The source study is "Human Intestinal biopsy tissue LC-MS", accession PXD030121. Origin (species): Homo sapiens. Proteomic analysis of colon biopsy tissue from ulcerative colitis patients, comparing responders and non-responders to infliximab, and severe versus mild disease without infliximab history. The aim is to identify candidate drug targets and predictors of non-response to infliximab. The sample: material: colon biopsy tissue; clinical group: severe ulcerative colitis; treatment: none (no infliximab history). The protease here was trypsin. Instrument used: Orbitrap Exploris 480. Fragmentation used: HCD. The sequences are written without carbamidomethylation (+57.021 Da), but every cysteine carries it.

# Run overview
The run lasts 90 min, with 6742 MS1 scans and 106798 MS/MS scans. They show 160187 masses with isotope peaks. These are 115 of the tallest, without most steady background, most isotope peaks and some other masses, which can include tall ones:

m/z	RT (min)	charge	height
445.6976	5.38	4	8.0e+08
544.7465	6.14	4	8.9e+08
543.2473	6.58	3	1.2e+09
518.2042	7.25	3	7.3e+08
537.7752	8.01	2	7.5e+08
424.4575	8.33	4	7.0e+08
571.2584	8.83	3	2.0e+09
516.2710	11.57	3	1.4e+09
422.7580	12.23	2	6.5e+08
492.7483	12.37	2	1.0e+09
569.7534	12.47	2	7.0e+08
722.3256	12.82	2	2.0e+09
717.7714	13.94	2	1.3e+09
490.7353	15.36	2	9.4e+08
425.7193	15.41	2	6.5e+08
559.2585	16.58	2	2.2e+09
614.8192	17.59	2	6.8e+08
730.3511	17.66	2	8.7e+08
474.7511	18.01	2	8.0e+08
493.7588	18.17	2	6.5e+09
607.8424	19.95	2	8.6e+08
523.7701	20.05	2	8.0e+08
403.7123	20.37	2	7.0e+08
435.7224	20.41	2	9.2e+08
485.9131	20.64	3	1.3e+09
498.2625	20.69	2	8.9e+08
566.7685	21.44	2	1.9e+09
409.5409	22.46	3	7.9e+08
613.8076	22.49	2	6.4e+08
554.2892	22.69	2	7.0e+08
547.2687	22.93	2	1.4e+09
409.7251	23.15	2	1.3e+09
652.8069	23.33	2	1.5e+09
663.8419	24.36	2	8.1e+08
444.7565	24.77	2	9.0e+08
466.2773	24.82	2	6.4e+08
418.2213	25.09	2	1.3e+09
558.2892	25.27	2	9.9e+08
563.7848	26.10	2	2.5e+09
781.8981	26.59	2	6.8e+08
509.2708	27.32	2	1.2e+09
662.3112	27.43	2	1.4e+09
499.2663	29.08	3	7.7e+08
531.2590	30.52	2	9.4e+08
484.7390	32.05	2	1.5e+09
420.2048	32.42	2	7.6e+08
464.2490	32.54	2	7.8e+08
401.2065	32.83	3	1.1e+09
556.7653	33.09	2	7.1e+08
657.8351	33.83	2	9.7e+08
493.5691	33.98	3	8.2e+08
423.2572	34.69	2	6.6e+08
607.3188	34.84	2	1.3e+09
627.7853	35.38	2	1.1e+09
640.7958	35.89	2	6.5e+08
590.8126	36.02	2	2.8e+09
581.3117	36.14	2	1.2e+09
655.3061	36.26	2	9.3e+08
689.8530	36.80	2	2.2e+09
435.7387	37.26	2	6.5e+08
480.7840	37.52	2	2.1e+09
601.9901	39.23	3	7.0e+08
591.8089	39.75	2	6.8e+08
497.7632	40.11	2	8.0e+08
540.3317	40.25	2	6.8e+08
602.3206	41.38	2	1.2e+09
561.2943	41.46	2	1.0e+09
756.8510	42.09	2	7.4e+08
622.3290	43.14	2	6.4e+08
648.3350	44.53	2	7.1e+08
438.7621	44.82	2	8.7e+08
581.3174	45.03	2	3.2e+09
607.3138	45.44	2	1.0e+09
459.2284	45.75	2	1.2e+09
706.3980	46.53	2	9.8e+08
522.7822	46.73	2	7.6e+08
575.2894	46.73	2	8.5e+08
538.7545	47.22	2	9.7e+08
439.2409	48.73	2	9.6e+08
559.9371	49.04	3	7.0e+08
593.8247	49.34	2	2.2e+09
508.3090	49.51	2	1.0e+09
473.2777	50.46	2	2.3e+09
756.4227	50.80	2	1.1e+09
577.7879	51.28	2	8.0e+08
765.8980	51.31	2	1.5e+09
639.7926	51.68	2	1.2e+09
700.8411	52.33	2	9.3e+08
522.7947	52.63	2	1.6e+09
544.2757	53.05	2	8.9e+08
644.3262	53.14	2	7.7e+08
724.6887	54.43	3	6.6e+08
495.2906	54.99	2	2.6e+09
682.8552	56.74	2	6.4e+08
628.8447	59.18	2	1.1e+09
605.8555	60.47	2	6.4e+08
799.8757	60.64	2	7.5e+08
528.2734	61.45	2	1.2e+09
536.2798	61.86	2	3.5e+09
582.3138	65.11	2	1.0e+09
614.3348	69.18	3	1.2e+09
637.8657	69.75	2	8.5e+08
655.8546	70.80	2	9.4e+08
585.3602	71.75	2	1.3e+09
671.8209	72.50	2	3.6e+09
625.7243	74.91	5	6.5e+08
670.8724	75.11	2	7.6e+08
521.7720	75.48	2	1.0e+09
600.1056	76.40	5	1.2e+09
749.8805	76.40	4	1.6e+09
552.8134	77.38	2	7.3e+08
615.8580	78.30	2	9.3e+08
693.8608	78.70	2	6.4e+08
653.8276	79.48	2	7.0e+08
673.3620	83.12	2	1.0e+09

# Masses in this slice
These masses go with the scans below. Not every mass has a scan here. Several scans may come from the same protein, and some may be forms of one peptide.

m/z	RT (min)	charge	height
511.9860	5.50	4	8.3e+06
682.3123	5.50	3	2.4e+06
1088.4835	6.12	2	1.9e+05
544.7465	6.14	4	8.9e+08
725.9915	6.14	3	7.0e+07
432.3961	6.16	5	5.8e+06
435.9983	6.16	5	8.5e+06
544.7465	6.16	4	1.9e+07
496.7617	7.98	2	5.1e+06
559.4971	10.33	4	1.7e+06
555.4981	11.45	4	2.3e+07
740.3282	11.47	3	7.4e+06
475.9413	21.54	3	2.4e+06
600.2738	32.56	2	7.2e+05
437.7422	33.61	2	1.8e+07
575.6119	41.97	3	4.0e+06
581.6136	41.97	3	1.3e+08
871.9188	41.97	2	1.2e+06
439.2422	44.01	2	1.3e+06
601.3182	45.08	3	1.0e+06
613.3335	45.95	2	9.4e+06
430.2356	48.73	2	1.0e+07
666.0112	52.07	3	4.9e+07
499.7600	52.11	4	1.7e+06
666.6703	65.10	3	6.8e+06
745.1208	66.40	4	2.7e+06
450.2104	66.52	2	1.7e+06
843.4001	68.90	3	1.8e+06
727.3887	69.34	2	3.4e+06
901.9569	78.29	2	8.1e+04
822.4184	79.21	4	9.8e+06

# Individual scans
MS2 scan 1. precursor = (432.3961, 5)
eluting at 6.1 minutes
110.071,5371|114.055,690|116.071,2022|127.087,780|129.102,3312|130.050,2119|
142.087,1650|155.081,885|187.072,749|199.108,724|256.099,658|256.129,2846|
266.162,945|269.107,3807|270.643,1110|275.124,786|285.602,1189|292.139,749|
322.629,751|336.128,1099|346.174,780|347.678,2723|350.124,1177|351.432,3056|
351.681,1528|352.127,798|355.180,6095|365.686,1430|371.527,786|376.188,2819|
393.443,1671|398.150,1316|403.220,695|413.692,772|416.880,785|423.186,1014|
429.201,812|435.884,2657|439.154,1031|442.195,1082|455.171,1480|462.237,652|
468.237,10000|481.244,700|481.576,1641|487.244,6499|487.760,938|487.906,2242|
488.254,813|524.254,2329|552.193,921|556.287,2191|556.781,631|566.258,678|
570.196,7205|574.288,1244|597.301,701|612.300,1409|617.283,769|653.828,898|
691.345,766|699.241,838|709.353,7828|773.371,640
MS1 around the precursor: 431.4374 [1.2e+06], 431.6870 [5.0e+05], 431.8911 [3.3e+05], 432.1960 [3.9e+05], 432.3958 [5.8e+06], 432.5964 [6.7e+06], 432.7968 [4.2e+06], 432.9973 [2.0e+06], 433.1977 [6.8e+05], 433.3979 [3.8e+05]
Proposed peptide: MHEGDEGPGHHHKPGLGEGT(-h2o)P
Confidence: likely, 65%
Also possible: MHEGDEGPGHHHKPGLGE(-h2o)GTP, long shot, 20%
Localization is not certain.
Protein: Protein S100-A9 (S100A9, P06702)
Peak annotations for the first candidate: 116.071 is y1; 199.108 is y2; 256.129 is y3; 442.195 is y5; 612.300 is y7; 709.353 is y8; 487.760 is y10^2+; 556.287 is y11^2+; 416.880 is y12^3+; 435.884 is y13^3+; 468.237 is y14^3+; 487.244 is y15^3+; 269.107 is b2; 398.150 is b3; 455.171 is b4; 570.196 is b5; 285.602 is b5^2+; 699.241 is b6; 350.124 is b6^2+; 691.345 is y8-H2O; 552.193 is b5-H2O; 127.087 is internal GP-CO; 155.081 is internal GP; 187.072 is internal EG; 266.162 is internal HK; 275.124 is internal HH; 292.139 is internal PGH; 403.220 is internal HHK; 429.201 is internal PGHH; 439.154 is internal HEGD; 566.258 is internal PGHHH; 110.071 is immonium H

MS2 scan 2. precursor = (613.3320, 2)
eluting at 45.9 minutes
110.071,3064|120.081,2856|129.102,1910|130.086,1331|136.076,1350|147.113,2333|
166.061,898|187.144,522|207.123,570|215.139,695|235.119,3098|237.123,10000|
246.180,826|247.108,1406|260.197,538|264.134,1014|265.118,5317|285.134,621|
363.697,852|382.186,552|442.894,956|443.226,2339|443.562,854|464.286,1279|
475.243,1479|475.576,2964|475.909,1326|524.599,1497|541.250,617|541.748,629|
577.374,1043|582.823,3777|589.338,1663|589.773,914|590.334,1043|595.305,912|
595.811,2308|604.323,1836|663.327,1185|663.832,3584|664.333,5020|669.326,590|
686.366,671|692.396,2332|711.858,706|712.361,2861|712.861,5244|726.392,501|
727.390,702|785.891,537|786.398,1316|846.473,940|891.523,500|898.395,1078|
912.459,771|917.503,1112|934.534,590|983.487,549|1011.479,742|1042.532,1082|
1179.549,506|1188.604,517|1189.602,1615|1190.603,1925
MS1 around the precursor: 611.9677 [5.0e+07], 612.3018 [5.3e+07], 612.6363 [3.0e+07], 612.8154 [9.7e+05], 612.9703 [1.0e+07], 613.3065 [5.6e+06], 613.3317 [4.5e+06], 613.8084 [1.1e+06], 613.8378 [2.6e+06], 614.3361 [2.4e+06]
Proposed peptide: QYAK(carb)DIGFIK
Confidence: likely, 75%
Also possible: nothing close
Protein: Small ribosomal subunit protein uS14 (RPS29, P62273), if the peptide is right
Peak annotations: 147.113 is y1; 260.197 is y2; 464.286 is y4; 577.374 is y5; 692.396 is y6; 934.534 is y8; 129.102 is y1-H2O; 130.086 is y1-NH3; 846.473 is y7-NH3; 917.503 is y8-NH3; 264.134 is a2; 604.323 is p-H2O^2+; 120.081 is immonium F; 136.076 is immonium Y

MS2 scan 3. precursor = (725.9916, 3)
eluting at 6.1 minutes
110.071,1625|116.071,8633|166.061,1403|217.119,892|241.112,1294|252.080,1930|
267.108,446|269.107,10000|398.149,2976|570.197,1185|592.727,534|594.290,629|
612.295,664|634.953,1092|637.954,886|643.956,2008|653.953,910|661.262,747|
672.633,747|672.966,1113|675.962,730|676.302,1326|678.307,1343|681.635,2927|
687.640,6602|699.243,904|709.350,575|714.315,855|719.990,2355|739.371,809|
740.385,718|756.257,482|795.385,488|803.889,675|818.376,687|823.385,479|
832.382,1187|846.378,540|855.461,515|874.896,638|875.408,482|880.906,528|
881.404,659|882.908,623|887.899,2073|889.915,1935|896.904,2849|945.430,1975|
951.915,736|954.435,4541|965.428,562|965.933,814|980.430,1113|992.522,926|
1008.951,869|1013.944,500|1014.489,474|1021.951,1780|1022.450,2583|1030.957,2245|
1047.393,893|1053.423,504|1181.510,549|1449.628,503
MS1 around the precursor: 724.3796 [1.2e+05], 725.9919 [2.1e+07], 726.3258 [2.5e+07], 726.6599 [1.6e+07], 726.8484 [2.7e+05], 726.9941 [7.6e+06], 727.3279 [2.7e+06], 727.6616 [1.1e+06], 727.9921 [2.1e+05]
Proposed peptide: MHEGDEGPGHHHKPGLGEGTP
Confidence: near certain, 99%
Also possible: nothing close
Protein: Protein S100-A9 (S100A9, P06702)
Peak annotations: 116.071 is y1; 217.119 is y2; 855.461 is y9; 992.522 is y10; 739.371 is y15^2+; 803.889 is y16^2+; 889.915 is y18^2+; 954.435 is y19^2+; 269.107 is b2; 398.149 is b3; 570.197 is b5; 699.243 is b6; 756.257 is b7; 1047.393 is b10; 592.727 is b11^2+; 661.262 is b12^2+; 1449.628 is b13; 951.915 is b18^2+; 980.430 is b19^2+; 1030.957 is b20^2+; 612.295 is y7-H2O; 709.350 is y8-H2O; 795.385 is y16-NH3^2+; 880.906 is y18-H2O^2+; 881.404 is y18-NH3^2+; 945.430 is y19-H2O^2+; 1013.944 is y20-H2O^2+; 1021.951 is b20-H2O^2+; 1022.450 is b20-NH3^2+; 241.112 is a2; 719.990 is p-H2O^3+; 267.108 is internal HE; 110.071 is immonium H

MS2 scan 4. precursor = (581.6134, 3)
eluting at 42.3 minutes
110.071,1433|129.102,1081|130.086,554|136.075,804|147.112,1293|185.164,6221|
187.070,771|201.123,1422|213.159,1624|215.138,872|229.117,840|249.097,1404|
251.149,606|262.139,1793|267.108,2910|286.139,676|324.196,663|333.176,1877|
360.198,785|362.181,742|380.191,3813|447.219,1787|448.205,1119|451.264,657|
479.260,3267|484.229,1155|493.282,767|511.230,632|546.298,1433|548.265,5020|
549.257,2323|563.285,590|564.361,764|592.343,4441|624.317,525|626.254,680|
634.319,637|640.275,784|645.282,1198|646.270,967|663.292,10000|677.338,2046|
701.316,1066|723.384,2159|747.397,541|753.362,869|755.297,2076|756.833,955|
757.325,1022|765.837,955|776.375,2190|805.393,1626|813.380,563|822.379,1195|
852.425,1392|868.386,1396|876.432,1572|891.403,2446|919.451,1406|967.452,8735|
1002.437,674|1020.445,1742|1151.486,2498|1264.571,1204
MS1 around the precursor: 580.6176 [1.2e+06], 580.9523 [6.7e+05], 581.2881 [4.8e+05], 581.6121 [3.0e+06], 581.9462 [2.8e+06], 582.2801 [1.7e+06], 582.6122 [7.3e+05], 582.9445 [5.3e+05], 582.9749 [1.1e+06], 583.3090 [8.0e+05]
Proposed peptide: VIEHIMEDLDTNADK
Confidence: near certain, 99%
Also possible: nothing close
Protein: Protein S100-A9 (S100A9, P06702)
Peak annotations: 147.112 is y1; 262.139 is y2; 333.176 is y3; 447.219 is y4; 548.265 is y5; 663.292 is y6; 776.375 is y7; 891.403 is y8; 1020.445 is y9; 1151.486 is y10; 1264.571 is y11; 701.316 is y12^2+; 765.837 is y13^2+; 822.379 is y14^2+; 213.159 is b2; 479.260 is b4; 592.343 is b5; 723.384 is b6; 852.425 is b7; 967.452 is b8; 484.229 is b8^2+; 129.102 is y1-H2O; 130.086 is y1-NH3; 645.282 is y6-H2O; 646.270 is y6-NH3; 1002.437 is y9-H2O; 756.833 is y13-H2O^2+; 757.325 is y13-NH3^2+; 813.380 is y14-H2O^2+; 185.164 is a2; 451.264 is a4; 187.070 is internal AD; 201.123 is internal DL-CO; 229.117 is internal DL; 249.097 is internal EH-H2O; 251.149 is internal HI; 267.108 is internal EH; 362.181 is internal IEH-H2O; 380.191 is internal IEH; 511.230 is internal EHIM; 110.071 is immonium H

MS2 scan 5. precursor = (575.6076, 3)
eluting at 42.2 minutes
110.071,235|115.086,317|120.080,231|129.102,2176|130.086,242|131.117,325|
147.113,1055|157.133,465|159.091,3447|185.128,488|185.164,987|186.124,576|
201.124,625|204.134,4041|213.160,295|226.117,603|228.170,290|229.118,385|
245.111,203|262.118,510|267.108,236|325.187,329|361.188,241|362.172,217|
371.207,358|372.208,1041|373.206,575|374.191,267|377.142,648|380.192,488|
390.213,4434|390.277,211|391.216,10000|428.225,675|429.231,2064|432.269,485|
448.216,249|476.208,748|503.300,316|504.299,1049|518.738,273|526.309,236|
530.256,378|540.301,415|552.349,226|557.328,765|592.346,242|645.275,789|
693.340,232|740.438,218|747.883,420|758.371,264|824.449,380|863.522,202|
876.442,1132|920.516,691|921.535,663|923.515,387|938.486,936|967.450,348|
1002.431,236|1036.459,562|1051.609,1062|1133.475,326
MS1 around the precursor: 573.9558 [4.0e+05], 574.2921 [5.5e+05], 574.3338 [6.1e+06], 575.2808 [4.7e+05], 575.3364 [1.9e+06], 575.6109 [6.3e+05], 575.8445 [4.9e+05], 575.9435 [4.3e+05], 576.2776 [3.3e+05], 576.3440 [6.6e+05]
Proposed peptide: VIEHIMEDLDTNAD(-h2o)K
Confidence: long shot, 20%
Also possible: VIEHIMEDLDT(-h2o)NADK, long shot, 15%
Localization is not certain.
Protein: Protein S100-A9 (S100A9, P06702), if the peptide is right
Peak annotations for the first candidate: 147.113 is y1; 530.256 is y5; 645.275 is y6; 758.371 is y7; 1002.431 is y9; 1133.475 is y10; 213.160 is b2; 592.346 is b5; 967.450 is b8; 129.102 is y1-H2O; 130.086 is y1-NH3; 226.117 is y2-H2O; 185.164 is a2; 110.071 is immonium H

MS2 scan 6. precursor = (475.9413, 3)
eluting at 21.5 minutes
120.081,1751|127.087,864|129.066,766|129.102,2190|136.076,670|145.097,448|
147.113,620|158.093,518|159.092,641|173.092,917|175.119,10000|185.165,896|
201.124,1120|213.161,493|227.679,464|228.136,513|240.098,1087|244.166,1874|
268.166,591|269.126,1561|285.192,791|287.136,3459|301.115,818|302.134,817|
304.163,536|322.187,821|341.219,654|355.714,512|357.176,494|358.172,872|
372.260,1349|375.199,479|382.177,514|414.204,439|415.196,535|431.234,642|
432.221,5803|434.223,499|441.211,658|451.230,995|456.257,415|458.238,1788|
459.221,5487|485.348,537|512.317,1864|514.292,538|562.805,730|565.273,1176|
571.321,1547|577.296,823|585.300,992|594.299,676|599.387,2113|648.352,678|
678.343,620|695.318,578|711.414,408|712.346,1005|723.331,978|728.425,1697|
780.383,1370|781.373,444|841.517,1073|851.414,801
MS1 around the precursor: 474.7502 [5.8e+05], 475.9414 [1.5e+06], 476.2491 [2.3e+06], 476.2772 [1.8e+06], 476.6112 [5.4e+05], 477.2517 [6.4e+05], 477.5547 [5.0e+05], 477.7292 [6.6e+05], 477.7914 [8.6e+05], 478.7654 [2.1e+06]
Proposed peptide: LK(carb)NGELENIKPK
Confidence: likely, 75%
Also possible: (carb)-LKNGELENIKPK, long shot, 10%
Localization is not certain.
Protein: Platelet-activating factor acetylhydrolase IB subunit alpha2 (PAFAH1B2, P68402)
Peak annotations for the first candidate: 147.113 is y1; 244.166 is y2; 372.260 is y3; 485.348 is y4; 599.387 is y5; 728.425 is y6; 841.517 is y7; 514.292 is y9^2+; 571.321 is y10^2+; 285.192 is b2; 456.257 is b4; 585.300 is b5; 129.102 is y1-H2O; 355.714 is y6-H2O^2+; 562.805 is y10-NH3^2+; 648.352 is y11-NH3^2+; 268.166 is b2-NH3; 301.115 is internal NGE; 357.176 is internal LEN

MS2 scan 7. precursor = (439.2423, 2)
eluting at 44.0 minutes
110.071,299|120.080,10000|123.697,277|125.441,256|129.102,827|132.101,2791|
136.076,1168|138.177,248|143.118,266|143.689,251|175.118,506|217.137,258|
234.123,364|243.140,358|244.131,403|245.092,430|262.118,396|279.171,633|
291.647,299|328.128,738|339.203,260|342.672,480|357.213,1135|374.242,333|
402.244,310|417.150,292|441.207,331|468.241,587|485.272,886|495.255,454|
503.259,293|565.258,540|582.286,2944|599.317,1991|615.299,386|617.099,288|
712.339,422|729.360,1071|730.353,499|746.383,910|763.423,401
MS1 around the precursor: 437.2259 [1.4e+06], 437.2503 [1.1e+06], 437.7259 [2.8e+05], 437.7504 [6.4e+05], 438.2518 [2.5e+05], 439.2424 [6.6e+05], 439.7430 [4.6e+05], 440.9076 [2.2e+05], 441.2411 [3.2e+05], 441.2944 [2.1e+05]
Proposed peptide: KDLQNFL
Confidence: very likely, 95%
Also possible: nothing close
Protein: Protein S100-A9 (S100A9, P06702)
Peak annotations: 132.101 is y1; 279.171 is y2; 244.131 is b2; 357.213 is b3; 485.272 is b4; 243.140 is b4^2+; 599.317 is b5; 746.383 is b6; 503.259 is y4-H2O; 339.203 is b3-H2O; 468.241 is b4-NH3; 582.286 is b5-NH3; 291.647 is b5-NH3^2+; 729.360 is b6-NH3; 234.123 is internal NF-CO; 262.118 is internal NF; 120.080 is immonium F

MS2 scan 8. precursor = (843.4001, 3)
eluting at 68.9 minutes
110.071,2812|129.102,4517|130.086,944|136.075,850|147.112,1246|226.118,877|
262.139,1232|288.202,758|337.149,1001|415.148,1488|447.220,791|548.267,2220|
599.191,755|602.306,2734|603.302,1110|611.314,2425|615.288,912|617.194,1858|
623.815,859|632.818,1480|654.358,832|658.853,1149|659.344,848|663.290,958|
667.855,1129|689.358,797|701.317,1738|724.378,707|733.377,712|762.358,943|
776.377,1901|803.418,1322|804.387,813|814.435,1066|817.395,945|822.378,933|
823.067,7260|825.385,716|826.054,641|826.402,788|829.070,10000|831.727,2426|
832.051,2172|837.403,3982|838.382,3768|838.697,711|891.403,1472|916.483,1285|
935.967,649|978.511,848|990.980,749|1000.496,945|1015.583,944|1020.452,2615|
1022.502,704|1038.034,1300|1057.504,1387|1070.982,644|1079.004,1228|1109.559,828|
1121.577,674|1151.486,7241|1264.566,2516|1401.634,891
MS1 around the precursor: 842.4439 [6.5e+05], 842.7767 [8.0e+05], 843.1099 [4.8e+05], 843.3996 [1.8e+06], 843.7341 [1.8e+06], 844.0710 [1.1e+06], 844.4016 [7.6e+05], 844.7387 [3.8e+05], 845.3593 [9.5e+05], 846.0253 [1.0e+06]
Against scan 4, the neutral mass is about 785.36 Da heavier. Shared peaks include that scan's y6, y7, y8, y9, y10, y11, y12^2+ and y14^2+.
Proposed peptide: ENK(carb)NEKVIEHIMEDLDTNADK
Confidence: very likely, 85%
Also possible: nothing close
Protein: Protein S100-A9 (S100A9, P06702)
Peak annotations: 147.112 is y1; 262.139 is y2; 447.220 is y4; 548.267 is y5; 663.290 is y6; 776.377 is y7; 891.403 is y8; 1020.452 is y9; 1151.486 is y10; 1264.566 is y11; 1401.634 is y12; 701.317 is y12^2+; 822.378 is y14^2+; 935.967 is y16^2+; 1000.496 is y17^2+; 1057.504 is y18^2+; 632.818 is b10^2+; 689.358 is b11^2+; 990.980 is b16^2+; 129.102 is y1-H2O; 130.086 is y1-NH3; 1109.559 is b9-H2O; 623.815 is b10-H2O^2+; 837.403 is p-H2O^3+; 110.071 is immonium H

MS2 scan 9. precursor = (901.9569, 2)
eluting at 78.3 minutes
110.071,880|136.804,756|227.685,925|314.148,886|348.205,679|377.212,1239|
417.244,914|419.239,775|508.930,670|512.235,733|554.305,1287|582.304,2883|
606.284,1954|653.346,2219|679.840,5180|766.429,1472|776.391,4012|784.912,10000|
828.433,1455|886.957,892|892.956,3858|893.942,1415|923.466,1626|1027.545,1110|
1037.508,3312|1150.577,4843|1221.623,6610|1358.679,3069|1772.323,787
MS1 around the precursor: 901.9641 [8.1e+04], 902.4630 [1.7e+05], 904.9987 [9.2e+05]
Proposed peptide: FSPLHALNFGIGGDTTR
Confidence: near certain, 99%
Also possible: nothing close
Protein: Platelet-activating factor acetylhydrolase IB subunit alpha2 (PAFAH1B2, P68402)
Peak annotations: 377.212 is y3; 606.284 is y6; 776.391 is y8; 923.466 is y9; 1037.508 is y10; 1150.577 is y11; 1221.623 is y12; 1358.679 is y13; 679.840 is y13^2+; 784.912 is y15^2+; 828.433 is y16^2+; 582.304 is b5; 653.346 is b6; 766.429 is b7; 1027.545 is b9; 314.148 is b3-H2O; 554.305 is a5; 892.956 is p-H2O^2+; 348.205 is internal PLH; 419.239 is internal PLHA; 110.071 is immonium H

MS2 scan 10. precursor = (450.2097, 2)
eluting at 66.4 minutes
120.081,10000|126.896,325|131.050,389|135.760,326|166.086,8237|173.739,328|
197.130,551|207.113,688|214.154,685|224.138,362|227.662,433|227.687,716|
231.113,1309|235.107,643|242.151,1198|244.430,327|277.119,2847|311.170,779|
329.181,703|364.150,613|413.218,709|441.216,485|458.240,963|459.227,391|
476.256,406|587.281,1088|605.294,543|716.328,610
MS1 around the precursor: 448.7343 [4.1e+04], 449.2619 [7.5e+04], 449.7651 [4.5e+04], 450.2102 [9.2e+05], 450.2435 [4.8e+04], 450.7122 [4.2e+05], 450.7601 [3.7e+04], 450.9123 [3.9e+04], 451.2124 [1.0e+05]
Proposed peptide: QLSFEEF
Confidence: near certain, 99%
Also possible: nothing close
Protein: Protein S100-A9 (S100A9, P06702)
Peak annotations: 166.086 is y1; 242.151 is b2; 329.181 is b3; 476.256 is b4; 605.294 is b5; 277.119 is y2-H2O; 224.138 is b2-H2O; 311.170 is b3-H2O; 458.240 is b4-H2O; 459.227 is b4-NH3; 587.281 is b5-H2O; 716.328 is b6-H2O; 214.154 is a2; 207.113 is internal SF-CO; 235.107 is internal SF; 364.150 is internal SFE; 120.081 is immonium F

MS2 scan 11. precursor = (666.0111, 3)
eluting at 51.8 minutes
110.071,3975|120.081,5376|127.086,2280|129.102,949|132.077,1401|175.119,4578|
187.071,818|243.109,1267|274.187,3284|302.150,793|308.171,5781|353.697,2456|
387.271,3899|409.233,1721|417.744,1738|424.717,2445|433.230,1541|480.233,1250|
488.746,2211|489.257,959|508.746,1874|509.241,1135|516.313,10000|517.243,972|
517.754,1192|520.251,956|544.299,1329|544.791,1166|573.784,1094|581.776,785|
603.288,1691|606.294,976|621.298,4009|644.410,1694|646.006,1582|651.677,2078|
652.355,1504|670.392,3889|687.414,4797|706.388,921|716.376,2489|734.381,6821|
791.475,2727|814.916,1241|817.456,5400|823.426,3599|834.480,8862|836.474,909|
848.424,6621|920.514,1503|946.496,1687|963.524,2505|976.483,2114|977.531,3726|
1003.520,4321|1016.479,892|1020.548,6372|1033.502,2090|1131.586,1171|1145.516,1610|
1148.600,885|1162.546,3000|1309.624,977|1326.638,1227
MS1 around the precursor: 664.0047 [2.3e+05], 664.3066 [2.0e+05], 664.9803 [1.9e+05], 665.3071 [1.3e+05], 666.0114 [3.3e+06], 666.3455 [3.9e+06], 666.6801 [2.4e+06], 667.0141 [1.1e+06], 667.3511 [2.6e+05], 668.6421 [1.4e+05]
Proposed peptide: LGHPDTLNQGEFK(carb)ELVR
Confidence: very likely, 90%
Also possible: nothing close
Protein: Protein S100-A9 (S100A9, P06702)
Peak annotations: 175.119 is y1; 274.187 is y2; 387.271 is y3; 516.313 is y4; 687.414 is y5; 834.480 is y6; 417.744 is y6^2+; 963.524 is y7; 1020.548 is y8; 1148.600 is y9; 308.171 is b3; 520.251 is b5; 621.298 is b6; 734.381 is b7; 848.424 is b8; 424.717 is b8^2+; 976.483 is b9; 488.746 is b9^2+; 1033.502 is b10; 1162.546 is b11; 581.776 is b11^2+; 1309.624 is b12; 670.392 is y5-NH3; 817.456 is y6-NH3; 409.233 is y6-NH3^2+; 946.496 is y7-NH3; 1003.520 is y8-NH3; 1131.586 is y9-NH3; 603.288 is b6-H2O; 302.150 is b6-H2O^2+; 716.376 is b7-H2O; 480.233 is b9-NH3^2+; 1016.479 is b10-NH3; 508.746 is b10-NH3^2+; 1145.516 is b11-NH3; 706.388 is a7; 187.071 is internal GE; 243.109 is internal NQ; 110.071 is immonium H; 120.081 is immonium F

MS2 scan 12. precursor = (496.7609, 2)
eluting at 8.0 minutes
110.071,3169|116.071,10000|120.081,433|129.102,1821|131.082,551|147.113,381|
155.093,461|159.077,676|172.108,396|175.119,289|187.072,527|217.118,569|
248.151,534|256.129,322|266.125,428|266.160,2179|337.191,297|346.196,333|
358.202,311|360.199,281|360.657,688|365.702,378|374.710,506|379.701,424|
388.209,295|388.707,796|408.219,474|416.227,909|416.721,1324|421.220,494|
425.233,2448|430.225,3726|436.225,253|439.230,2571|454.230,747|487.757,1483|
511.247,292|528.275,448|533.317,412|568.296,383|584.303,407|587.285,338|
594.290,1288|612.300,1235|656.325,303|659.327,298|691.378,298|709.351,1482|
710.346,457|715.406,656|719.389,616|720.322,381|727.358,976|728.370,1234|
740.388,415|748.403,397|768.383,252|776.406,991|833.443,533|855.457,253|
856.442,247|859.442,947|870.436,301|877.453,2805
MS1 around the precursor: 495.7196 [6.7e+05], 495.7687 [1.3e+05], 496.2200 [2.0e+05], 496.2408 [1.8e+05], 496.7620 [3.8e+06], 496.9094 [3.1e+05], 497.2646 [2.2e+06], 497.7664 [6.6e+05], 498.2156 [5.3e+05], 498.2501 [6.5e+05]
Relative to scan 3, this peptide measures about 1183.45 Da lighter. The peaks in common include scan 3's y1, y2 and y9. Moved by the same mass, divided by the ion's charge: scan 3's b18^2+ to 360.199 (b7^2+ here), b19^2+ to 388.707 (b8^2+ here), b20^2+ to 439.230 (b9^2+ here).
Proposed peptide: HKPGLGEGTP
Confidence: near certain, 99%
Also possible: nothing close
Protein: Protein S100-A9 (S100A9, P06702)
Peak annotations: 116.071 is y1; 217.118 is y2; 727.358 is y8; 855.457 is y9; 266.160 is b2; 533.317 is b5; 719.389 is b7; 360.199 is b7^2+; 776.406 is b8; 388.707 is b8^2+; 877.453 is b9; 439.230 is b9^2+; 256.129 is y3-H2O; 612.300 is y7-H2O; 709.351 is y8-H2O; 248.151 is b2-H2O; 379.701 is b8-H2O^2+; 859.442 is b9-H2O; 430.225 is b9-H2O^2+; 487.757 is p-H2O^2+; 131.082 is internal GT-CO; 159.077 is internal GT; 187.072 is internal GE; 454.230 is internal PGLGE; 110.071 is immonium H

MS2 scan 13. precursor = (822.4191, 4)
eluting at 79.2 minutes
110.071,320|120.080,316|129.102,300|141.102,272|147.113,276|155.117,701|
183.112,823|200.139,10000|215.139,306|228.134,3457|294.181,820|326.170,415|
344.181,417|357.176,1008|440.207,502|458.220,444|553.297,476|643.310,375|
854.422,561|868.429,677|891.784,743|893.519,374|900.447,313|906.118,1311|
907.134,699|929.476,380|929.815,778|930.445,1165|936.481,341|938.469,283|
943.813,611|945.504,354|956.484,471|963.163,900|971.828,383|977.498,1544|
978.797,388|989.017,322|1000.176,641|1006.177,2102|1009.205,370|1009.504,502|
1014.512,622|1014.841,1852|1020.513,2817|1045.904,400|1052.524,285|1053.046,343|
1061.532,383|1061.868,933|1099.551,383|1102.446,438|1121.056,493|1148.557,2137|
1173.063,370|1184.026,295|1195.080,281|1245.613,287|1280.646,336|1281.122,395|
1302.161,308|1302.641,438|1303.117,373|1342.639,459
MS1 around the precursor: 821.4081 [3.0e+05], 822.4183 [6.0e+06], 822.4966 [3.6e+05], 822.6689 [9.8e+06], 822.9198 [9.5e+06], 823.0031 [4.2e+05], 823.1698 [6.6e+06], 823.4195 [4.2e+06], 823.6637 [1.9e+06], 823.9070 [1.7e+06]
Proposed peptide: NIETIINTFHQYSVK(carb)LGHPDTLNQGEFK
Confidence: long shot, 35%
Also possible: nothing close
Protein: Protein S100-A9 (S100A9, P06702), if the peptide is right
Peak annotations: 147.113 is y1; 294.181 is y2; 936.481 is y8; 1148.557 is y10; 643.310 is y11^2+; 1342.639 is y12; 1052.524 is y18^2+; 1121.056 is y19^2+; 868.429 is y22^3+; 906.118 is y23^3+; 943.813 is y24^3+; 977.498 is y25^3+; 1020.513 is y26^3+; 228.134 is b2; 357.176 is b3; 458.220 is b4; 129.102 is y1-H2O; 553.297 is b5-H2O; 1061.532 is b18-NH3^2+; 200.139 is a2; 215.139 is internal TI; 326.170 is internal IET-H2O; 344.181 is internal IET; 110.071 is immonium H; 120.080 is immonium F

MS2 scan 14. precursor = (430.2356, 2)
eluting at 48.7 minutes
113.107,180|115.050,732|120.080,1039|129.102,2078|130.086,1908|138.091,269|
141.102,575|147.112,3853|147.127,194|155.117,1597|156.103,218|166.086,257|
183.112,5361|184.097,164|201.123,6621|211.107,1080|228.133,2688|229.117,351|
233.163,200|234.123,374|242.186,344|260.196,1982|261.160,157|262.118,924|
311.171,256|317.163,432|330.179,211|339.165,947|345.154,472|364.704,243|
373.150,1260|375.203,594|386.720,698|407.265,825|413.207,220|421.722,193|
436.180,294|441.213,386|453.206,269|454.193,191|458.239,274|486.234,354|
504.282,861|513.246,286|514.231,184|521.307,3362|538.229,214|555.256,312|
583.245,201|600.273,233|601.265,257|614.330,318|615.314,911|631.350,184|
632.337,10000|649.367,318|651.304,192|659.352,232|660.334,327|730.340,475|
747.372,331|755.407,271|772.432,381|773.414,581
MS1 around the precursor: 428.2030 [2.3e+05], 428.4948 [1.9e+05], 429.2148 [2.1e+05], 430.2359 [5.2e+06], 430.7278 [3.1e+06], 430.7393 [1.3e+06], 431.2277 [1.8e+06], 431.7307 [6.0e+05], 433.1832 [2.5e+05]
Proposed peptide: D(-h2o)LQNFLK
Confidence: very likely, 90%
Also possible: nothing close
Protein: Protein S100-A9 (S100A9, P06702)
Peak annotations: 147.112 is y1; 260.196 is y2; 407.265 is y3; 521.307 is y4; 261.160 is y4^2+; 649.367 is y5; 211.107 is b2; 339.165 is b3; 453.206 is b4; 600.273 is b5; 129.102 is y1-H2O; 130.086 is y1-NH3; 242.186 is y2-H2O; 504.282 is y4-NH3; 632.337 is y5-NH3; 436.180 is b4-NH3; 583.245 is b5-NH3; 183.112 is a2; 311.171 is a3; 421.722 is p-NH3^2+; 234.123 is internal NF-CO; 262.118 is internal NF; 375.203 is internal NFL; 120.080 is immonium F

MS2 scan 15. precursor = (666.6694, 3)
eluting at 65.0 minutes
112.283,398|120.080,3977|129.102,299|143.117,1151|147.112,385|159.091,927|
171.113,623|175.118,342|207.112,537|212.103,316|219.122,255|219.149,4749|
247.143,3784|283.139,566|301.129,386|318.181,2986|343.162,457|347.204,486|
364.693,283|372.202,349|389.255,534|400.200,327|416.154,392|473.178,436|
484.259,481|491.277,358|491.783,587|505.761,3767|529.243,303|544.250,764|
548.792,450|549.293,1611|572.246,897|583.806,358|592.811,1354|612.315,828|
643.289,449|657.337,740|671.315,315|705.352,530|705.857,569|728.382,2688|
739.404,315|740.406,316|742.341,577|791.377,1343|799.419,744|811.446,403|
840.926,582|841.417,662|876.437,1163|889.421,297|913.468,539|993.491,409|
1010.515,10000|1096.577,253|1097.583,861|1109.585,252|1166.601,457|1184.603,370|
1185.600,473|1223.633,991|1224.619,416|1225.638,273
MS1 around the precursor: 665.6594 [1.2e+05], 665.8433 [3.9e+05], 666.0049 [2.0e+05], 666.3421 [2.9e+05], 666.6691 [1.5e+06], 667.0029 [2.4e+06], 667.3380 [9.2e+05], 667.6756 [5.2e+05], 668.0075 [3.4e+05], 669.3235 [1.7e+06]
Proposed peptide: FVAVGDWGGVPNAPFHTAR
Confidence: near certain, 99%
Also possible: nothing close
Protein: Tartrate-resistant acid phosphatase type 5 (ACP5, P13686)
Peak annotations: 175.118 is y1; 347.204 is y3; 484.259 is y4; 728.382 is y6; 364.693 is y6^2+; 799.419 is y7; 913.468 is y8; 1010.515 is y9; 505.761 is y9^2+; 1109.585 is y10; 1166.601 is y11; 583.806 is y11^2+; 1223.633 is y12; 612.315 is y12^2+; 705.352 is y13^2+; 791.377 is y15^2+; 840.926 is y16^2+; 876.437 is y17^2+; 247.143 is b2; 318.181 is b3; 889.421 is b9; 993.491 is y9-NH3; 219.149 is a2; 143.117 is internal VA-CO; 171.113 is internal VA; 212.103 is internal PN; 283.139 is internal PNA; 301.129 is internal WGG; 343.162 is internal AVGD; 416.154 is internal GDWG; 120.080 is immonium F; 159.091 is immonium W; 705.857 is y13^2+ isotope

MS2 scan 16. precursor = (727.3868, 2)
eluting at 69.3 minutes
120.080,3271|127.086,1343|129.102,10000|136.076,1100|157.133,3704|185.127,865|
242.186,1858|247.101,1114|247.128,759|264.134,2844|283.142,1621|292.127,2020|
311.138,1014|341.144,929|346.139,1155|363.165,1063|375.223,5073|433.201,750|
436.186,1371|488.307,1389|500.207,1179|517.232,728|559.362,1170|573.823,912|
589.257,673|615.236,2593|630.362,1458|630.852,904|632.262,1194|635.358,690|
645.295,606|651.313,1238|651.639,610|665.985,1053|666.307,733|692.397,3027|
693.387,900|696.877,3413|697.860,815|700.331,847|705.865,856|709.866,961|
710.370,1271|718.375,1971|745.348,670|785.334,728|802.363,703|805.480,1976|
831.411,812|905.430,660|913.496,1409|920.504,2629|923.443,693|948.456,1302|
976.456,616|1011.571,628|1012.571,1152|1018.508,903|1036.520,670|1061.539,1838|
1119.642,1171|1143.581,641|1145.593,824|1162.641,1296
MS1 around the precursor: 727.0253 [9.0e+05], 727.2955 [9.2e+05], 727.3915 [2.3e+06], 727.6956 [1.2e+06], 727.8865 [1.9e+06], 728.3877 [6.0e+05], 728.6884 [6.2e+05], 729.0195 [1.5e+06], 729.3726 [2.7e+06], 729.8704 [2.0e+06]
Proposed peptide: QYAK(carb)DIGFIKLD
Confidence: very likely, 90%
Also possible: nothing close
Protein: Small ribosomal subunit protein uS14 (RPS29, P62273)
Peak annotations: 247.128 is y2; 375.223 is y3; 488.307 is y4; 692.397 is y6; 805.480 is y7; 920.504 is y8; 1162.641 is y10; 292.127 is b2; 363.165 is b3; 346.139 is b3-NH3; 632.262 is b5-NH3; 745.348 is b6-NH3; 802.363 is b7-NH3; 948.456 is b8-H2O; 1061.539 is b9-H2O; 264.134 is a2; 718.375 is p-H2O^2+; 120.080 is immonium F; 136.076 is immonium Y

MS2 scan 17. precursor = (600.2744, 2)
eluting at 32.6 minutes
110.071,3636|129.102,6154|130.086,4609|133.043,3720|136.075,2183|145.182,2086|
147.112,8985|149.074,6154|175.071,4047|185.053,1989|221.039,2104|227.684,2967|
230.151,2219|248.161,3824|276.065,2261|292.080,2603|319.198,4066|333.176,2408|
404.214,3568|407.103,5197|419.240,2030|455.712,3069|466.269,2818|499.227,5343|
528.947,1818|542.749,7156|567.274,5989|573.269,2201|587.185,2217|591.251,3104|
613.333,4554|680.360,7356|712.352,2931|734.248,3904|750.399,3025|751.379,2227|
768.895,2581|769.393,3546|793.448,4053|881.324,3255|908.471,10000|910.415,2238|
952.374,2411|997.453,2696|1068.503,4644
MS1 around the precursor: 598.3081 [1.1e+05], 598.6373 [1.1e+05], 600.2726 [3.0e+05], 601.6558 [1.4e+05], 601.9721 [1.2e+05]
Proposed peptide: MCDIIYAGEK
Confidence: near certain, 99%
Also possible: nothing close
Protein: Enoyl-CoA hydratase, mitochondrial (ECHS1, P30084)
Peak annotations: 147.112 is y1; 333.176 is y3; 404.214 is y4; 567.274 is y5; 680.360 is y6; 793.448 is y7; 908.471 is y8; 1068.503 is y9; 292.080 is b2; 407.103 is b3; 129.102 is y1-H2O; 130.086 is y1-NH3; 133.043 is immonium C(cam); 136.075 is immonium Y

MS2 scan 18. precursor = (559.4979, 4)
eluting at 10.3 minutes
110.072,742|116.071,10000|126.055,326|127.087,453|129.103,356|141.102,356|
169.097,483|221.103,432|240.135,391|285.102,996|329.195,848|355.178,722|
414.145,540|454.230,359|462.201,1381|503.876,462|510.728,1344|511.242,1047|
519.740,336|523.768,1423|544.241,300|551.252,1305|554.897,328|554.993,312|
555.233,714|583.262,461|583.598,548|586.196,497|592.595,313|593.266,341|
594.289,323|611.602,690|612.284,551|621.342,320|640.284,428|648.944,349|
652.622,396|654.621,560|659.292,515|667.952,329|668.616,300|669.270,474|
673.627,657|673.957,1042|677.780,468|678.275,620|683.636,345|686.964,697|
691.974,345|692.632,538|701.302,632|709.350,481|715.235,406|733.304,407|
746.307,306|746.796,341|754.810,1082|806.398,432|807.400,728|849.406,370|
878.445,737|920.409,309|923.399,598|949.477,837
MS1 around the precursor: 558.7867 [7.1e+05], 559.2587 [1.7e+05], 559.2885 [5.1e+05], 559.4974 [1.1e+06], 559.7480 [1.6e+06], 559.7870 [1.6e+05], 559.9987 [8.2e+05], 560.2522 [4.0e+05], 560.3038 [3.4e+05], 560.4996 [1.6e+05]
Proposed peptide: M(ox)HEGDEGPGHHHK(carb)PGLGEGTP
Confidence: likely, 80%
Also possible: MH(ox)EGDEGPGHHHK(carb)PGLGEGTP, long shot, 5%
Localization is not certain.
Protein: Protein S100-A9 (S100A9, P06702)
Peak annotations for the first candidate: 116.071 is y1; 285.102 is b2; 414.145 is b3; 586.196 is b5; 715.235 is b6; 754.810 is b13^2+; 554.897 is b15^3+; 592.595 is b16^3+; 611.602 is b17^3+; 654.621 is b18^3+; 673.627 is b19^3+; 709.350 is y8-H2O; 221.103 is b2-CH4SO; 746.307 is b13-NH3^2+; 554.993 is p-H2O^4+; 555.233 is p-NH3^4+; 454.230 is internal PGLGE; 110.072 is immonium H; 673.957 is b19^3+ isotope

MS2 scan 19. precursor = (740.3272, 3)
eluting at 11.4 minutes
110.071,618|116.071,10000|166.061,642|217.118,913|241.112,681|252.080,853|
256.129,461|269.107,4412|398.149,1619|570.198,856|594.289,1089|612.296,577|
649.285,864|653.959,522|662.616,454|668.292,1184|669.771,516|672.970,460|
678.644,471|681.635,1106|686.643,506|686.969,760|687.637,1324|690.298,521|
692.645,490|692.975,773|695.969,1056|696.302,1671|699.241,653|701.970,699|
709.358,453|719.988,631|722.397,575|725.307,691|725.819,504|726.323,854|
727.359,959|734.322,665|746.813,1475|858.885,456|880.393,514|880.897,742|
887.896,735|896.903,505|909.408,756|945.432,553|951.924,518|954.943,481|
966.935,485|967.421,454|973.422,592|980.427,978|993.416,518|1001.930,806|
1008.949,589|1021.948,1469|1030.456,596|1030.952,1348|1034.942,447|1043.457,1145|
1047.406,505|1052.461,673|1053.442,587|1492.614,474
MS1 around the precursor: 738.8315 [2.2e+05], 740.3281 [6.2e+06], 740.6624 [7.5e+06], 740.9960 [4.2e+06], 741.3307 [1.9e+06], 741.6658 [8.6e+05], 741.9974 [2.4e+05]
Relative to scan 3, this peptide measures about 43.01 Da heavier. The peaks in common include that scan's b2, b3, b5, b6, y1 and y2. Moved by the same mass, divided by the ion's charge: scan 3's b13 to 1492.614, b18^2+ to 973.422, b19^2+ to 1001.930, b20^2+ to 1052.461.
Proposed peptide: MHEGDEGPGHHHK(carb)PGLGEGTP
Confidence: very likely, 90%
Also possible: nothing close
Protein: Protein S100-A9 (S100A9, P06702)
Peak annotations: 116.071 is y1; 217.118 is y2; 727.359 is y8; 269.107 is b2; 398.149 is b3; 570.198 is b5; 699.241 is b6; 1492.614 is b13; 746.813 is b13^2+; 880.393 is b16^2+; 973.422 is b18^2+; 1001.930 is b19^2+; 1052.461 is b20^2+; 256.129 is y3-H2O; 612.296 is y7-H2O; 709.358 is y8-H2O; 966.935 is y19-H2O^2+; 967.421 is y19-NH3^2+; 993.416 is b19-NH3^2+; 1043.457 is b20-H2O^2+; 241.112 is a2; 734.322 is p-H2O^3+; 110.071 is immonium H; 880.897 is b16^2+ isotope

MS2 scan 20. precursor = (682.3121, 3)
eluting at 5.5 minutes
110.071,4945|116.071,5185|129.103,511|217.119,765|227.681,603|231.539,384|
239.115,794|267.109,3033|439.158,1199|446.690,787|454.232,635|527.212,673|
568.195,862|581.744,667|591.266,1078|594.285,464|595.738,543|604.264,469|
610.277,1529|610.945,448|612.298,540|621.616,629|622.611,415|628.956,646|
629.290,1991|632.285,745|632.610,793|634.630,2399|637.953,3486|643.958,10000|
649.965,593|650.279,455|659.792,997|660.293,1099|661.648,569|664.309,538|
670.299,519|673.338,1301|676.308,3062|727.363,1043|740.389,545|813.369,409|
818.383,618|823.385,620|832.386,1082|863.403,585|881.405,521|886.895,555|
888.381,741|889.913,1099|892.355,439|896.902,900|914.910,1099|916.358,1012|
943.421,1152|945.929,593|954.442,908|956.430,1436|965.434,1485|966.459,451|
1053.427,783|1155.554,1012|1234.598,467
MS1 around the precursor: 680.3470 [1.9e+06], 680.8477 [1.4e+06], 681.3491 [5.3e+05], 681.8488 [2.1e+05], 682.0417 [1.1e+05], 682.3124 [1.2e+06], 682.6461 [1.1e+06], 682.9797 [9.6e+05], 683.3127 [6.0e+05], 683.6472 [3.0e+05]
Compared with scan 3, this peptide measures about 131.04 Da lighter. Recurring here: that scan's y1, y2, y18^2+ and y19^2+. Shifted by that mass, divided by the ion's charge: scan 3's b3 to 267.109 (b2 here), b5 to 439.158 (b4 here), b6 to 568.195 (b5 here), b10 to 916.358 (b9 here), b11^2+ to 527.212 (b10^2+ here).
Proposed peptide: HEGDEGPGHHHKPGLGEGTP
Confidence: near certain, 99%
Also possible: nothing close
Protein: Protein S100-A9 (S100A9, P06702)
Peak annotations: 116.071 is y1; 217.119 is y2; 727.363 is y8; 889.913 is y18^2+; 954.442 is y19^2+; 267.109 is b2; 439.158 is b4; 568.195 is b5; 916.358 is b9; 1053.427 is b10; 527.212 is b10^2+; 595.738 is b11^2+; 659.792 is b12^2+; 914.910 is b18^2+; 965.434 is b19^2+; 612.298 is y7-H2O; 881.405 is y18-NH3^2+; 945.929 is y19-NH3^2+; 813.369 is b16-NH3^2+; 956.430 is b19-H2O^2+; 239.115 is a2; 676.308 is p-H2O^3+; 454.232 is internal PGLGE; 110.071 is immonium H; 660.293 is b12^2+ isotope

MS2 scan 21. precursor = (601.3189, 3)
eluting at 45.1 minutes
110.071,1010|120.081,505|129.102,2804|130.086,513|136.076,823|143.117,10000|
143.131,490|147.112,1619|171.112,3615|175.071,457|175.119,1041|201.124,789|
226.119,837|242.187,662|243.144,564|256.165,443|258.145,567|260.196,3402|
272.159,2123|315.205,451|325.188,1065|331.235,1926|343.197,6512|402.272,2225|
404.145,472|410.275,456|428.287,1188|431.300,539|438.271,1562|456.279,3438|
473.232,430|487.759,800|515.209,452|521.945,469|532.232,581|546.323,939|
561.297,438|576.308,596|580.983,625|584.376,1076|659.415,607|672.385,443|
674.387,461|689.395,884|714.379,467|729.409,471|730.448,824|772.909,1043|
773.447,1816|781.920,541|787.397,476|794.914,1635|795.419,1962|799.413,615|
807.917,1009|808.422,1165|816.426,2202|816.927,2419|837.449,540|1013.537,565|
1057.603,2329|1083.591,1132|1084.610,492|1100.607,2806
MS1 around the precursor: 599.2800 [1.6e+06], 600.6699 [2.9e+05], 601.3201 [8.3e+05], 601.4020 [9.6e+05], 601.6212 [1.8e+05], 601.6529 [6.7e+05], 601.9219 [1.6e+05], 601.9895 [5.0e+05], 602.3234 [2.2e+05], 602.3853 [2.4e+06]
Proposed peptide: GLSSDNKPMVNLDK(carb)LK
Confidence: very likely, 90%
Also possible: nothing close
Protein: SAP domain-containing ribonucleoprotein (SARNP, P82979)
Peak annotations: 147.112 is y1; 260.196 is y2; 431.300 is y3; 546.323 is y4; 659.415 is y5; 773.447 is y6; 1100.607 is y9; 772.909 is y13^2+; 816.426 is y14^2+; 171.112 is b2; 258.145 is b3; 129.102 is y1-H2O; 130.086 is y1-NH3; 242.187 is y2-H2O; 1083.591 is y9-NH3; 807.917 is y14-NH3^2+; 143.117 is a2; 808.422 is y14-NH3^2+ isotope; 816.927 is y14^2+ isotope

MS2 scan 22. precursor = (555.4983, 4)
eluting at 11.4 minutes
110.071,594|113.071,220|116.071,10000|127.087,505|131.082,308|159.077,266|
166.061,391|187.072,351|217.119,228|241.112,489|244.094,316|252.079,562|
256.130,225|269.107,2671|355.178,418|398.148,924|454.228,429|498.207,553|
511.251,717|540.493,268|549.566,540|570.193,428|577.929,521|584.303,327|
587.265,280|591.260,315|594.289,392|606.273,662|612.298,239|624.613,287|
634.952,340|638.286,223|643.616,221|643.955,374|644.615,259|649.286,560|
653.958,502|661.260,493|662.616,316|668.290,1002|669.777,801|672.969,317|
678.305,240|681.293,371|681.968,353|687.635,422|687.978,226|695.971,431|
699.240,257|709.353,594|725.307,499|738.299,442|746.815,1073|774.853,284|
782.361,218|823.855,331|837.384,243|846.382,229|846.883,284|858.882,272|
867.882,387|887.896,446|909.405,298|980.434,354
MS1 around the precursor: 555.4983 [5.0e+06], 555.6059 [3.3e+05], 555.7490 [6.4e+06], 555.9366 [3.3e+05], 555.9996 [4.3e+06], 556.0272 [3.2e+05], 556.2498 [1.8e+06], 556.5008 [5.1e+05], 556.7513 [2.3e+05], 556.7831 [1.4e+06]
The same neutral mass as scan 19, at another charge and at about the same time. Recurring here: that scan's b2, b3, b5, b6, b13^2+, y1 and y2.
Proposed peptide: MHEGDEGPGHHHK(carb)PGLGEGTP
Confidence: very likely, 85%
Also possible: nothing close
Protein: Protein S100-A9 (S100A9, P06702)
Peak annotations: 116.071 is y1; 217.119 is y2; 269.107 is b2; 398.148 is b3; 570.193 is b5; 699.240 is b6; 661.260 is b12^2+; 746.815 is b13^2+; 498.207 is b13^3+; 823.855 is b15^2+; 549.566 is b15^3+; 587.265 is b16^3+; 606.273 is b17^3+; 649.286 is b18^3+; 668.290 is b19^3+; 256.130 is y3-H2O; 612.298 is y7-H2O; 709.353 is y8-H2O; 738.299 is b13-NH3^2+; 241.112 is a2; 131.082 is internal GT-CO; 159.077 is internal GT; 187.072 is internal EG; 244.094 is internal GEG; 454.228 is internal PGLGE; 511.251 is internal PGLGEG; 110.071 is immonium H

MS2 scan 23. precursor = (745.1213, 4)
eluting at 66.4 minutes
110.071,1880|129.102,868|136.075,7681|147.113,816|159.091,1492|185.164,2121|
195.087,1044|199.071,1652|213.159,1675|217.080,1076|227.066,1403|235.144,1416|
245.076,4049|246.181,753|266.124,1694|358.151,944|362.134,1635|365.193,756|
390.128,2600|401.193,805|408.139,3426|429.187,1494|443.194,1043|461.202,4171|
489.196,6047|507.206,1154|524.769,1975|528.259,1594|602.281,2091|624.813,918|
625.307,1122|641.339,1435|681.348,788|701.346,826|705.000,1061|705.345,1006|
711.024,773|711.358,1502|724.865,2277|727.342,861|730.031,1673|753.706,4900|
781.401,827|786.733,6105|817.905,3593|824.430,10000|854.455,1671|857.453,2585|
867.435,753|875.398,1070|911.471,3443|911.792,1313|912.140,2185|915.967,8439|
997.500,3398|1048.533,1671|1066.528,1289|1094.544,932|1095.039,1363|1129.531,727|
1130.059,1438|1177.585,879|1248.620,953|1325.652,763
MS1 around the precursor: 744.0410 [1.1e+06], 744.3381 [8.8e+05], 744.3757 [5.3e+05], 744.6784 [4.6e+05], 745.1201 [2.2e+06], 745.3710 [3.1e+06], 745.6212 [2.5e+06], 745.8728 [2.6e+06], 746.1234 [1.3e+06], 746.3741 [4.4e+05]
Proposed peptide: EDYVLVAGHYPVWSIAEHGPTHCLVK
Confidence: near certain, 99%
Also possible: nothing close
Protein: Tartrate-resistant acid phosphatase type 5 (ACP5, P13686)
Peak annotations: 147.113 is y1; 246.181 is y2; 854.455 is y7; 911.471 is y8; 1048.533 is y9; 524.769 is y9^2+; 1177.585 is y10; 1248.620 is y11; 624.813 is y11^2+; 681.348 is y12^2+; 724.865 is y13^2+; 817.905 is y14^2+; 867.435 is y15^2+; 915.967 is y16^2+; 997.500 is y17^2+; 711.024 is y18^3+; 1094.544 is y19^2+; 730.031 is y19^3+; 1130.059 is y20^2+; 753.706 is y20^3+; 786.733 is y21^3+; 824.430 is y22^3+; 857.453 is y23^3+; 911.792 is y24^3+; 245.076 is b2; 408.139 is b3; 507.206 is b4; 129.102 is y1-H2O; 227.066 is b2-H2O; 390.128 is b3-H2O; 489.196 is b4-H2O; 602.281 is b5-H2O; 701.346 is b6-H2O; 1129.531 is b10-H2O; 1325.652 is b12-H2O; 217.080 is a2; 185.164 is internal VL-CO; 195.087 is internal GH; 213.159 is internal VL; 266.124 is internal AGH; 358.151 is internal GHY; 365.193 is internal VAGH; 429.187 is internal AGHY; 110.071 is immonium H; 136.075 is immonium Y; 159.091 is immonium W; 711.358 is y18^3+ isotope; 1095.039 is y19^2+ isotope

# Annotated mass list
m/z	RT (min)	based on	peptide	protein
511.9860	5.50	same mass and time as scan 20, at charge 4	HEGDEGPGHHHKPGLGEGTP	S100A9
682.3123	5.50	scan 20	HEGDEGPGHHHKPGLGEGTP	S100A9
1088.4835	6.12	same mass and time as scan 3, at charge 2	MHEGDEGPGHHHKPGLGEGTP	S100A9
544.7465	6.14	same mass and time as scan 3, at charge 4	MHEGDEGPGHHHKPGLGEGTP	S100A9
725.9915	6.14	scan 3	MHEGDEGPGHHHKPGLGEGTP	S100A9
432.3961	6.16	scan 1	MHEGDEGPGHHHKPGLGEGT(-h2o)P (site uncertain)	S100A9
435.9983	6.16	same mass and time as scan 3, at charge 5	MHEGDEGPGHHHKPGLGEGTP	S100A9
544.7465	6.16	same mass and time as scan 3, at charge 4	MHEGDEGPGHHHKPGLGEGTP	S100A9
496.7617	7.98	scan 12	HKPGLGEGTP	S100A9
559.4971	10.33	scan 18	M(ox)HEGDEGPGHHHK(carb)PGLGEGTP (site uncertain)	S100A9
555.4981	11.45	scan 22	MHEGDEGPGHHHK(carb)PGLGEGTP	S100A9
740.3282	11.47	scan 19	MHEGDEGPGHHHK(carb)PGLGEGTP	S100A9
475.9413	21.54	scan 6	LK(carb)NGELENIKPK (site uncertain)	PAFAH1B2
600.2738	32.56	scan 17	MCDIIYAGEK	ECHS1
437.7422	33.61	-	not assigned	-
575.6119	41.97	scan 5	VIEHIMEDLDTNAD(-h2o)K (only a guess)	S100A9, if the peptide is right
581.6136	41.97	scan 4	VIEHIMEDLDTNADK	S100A9
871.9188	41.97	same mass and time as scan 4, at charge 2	VIEHIMEDLDTNADK	S100A9
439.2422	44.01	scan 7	KDLQNFL	S100A9
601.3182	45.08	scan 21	GLSSDNKPMVNLDK(carb)LK	SARNP
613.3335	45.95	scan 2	QYAK(carb)DIGFIK (uncertain)	RPS29, if the peptide is right
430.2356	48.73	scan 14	D(-h2o)LQNFLK	S100A9
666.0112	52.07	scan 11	LGHPDTLNQGEFK(carb)ELVR	S100A9
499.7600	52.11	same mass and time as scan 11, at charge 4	LGHPDTLNQGEFK(carb)ELVR	S100A9
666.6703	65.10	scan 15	FVAVGDWGGVPNAPFHTAR	ACP5
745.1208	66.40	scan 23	EDYVLVAGHYPVWSIAEHGPTHCLVK	ACP5
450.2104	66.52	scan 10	QLSFEEF	S100A9
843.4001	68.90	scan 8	ENK(carb)NEKVIEHIMEDLDTNADK	S100A9
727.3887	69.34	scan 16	QYAK(carb)DIGFIKLD	RPS29
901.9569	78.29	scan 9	FSPLHALNFGIGGDTTR	PAFAH1B2
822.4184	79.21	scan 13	NIETIINTFHQYSVK(carb)LGHPDTLNQGEFK (only a guess)	S100A9, if the peptide is right

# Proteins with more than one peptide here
- Scans 1, 3, 4, 7, 8, 10, 11, 12, 14, 18, 19, 20 and 22: 9 peptides of Protein S100-A9 (S100A9, P06702). These scans cover residues 26-50, 52-79 and 94-114 of its 114 residues. Scans 5 and 13 may belong here too.
- Scans 6 and 9: 2 peptides of Platelet-activating factor acetylhydrolase IB subunit alpha2 (PAFAH1B2, P68402). These scans cover residues 63-79 and 85-96 of its 229 residues.
- Scans 15 and 23: 2 peptides of Tartrate-resistant acid phosphatase type 5 (ACP5, P13686). These scans cover residues 28-46 and 197-222 of its 325 residues.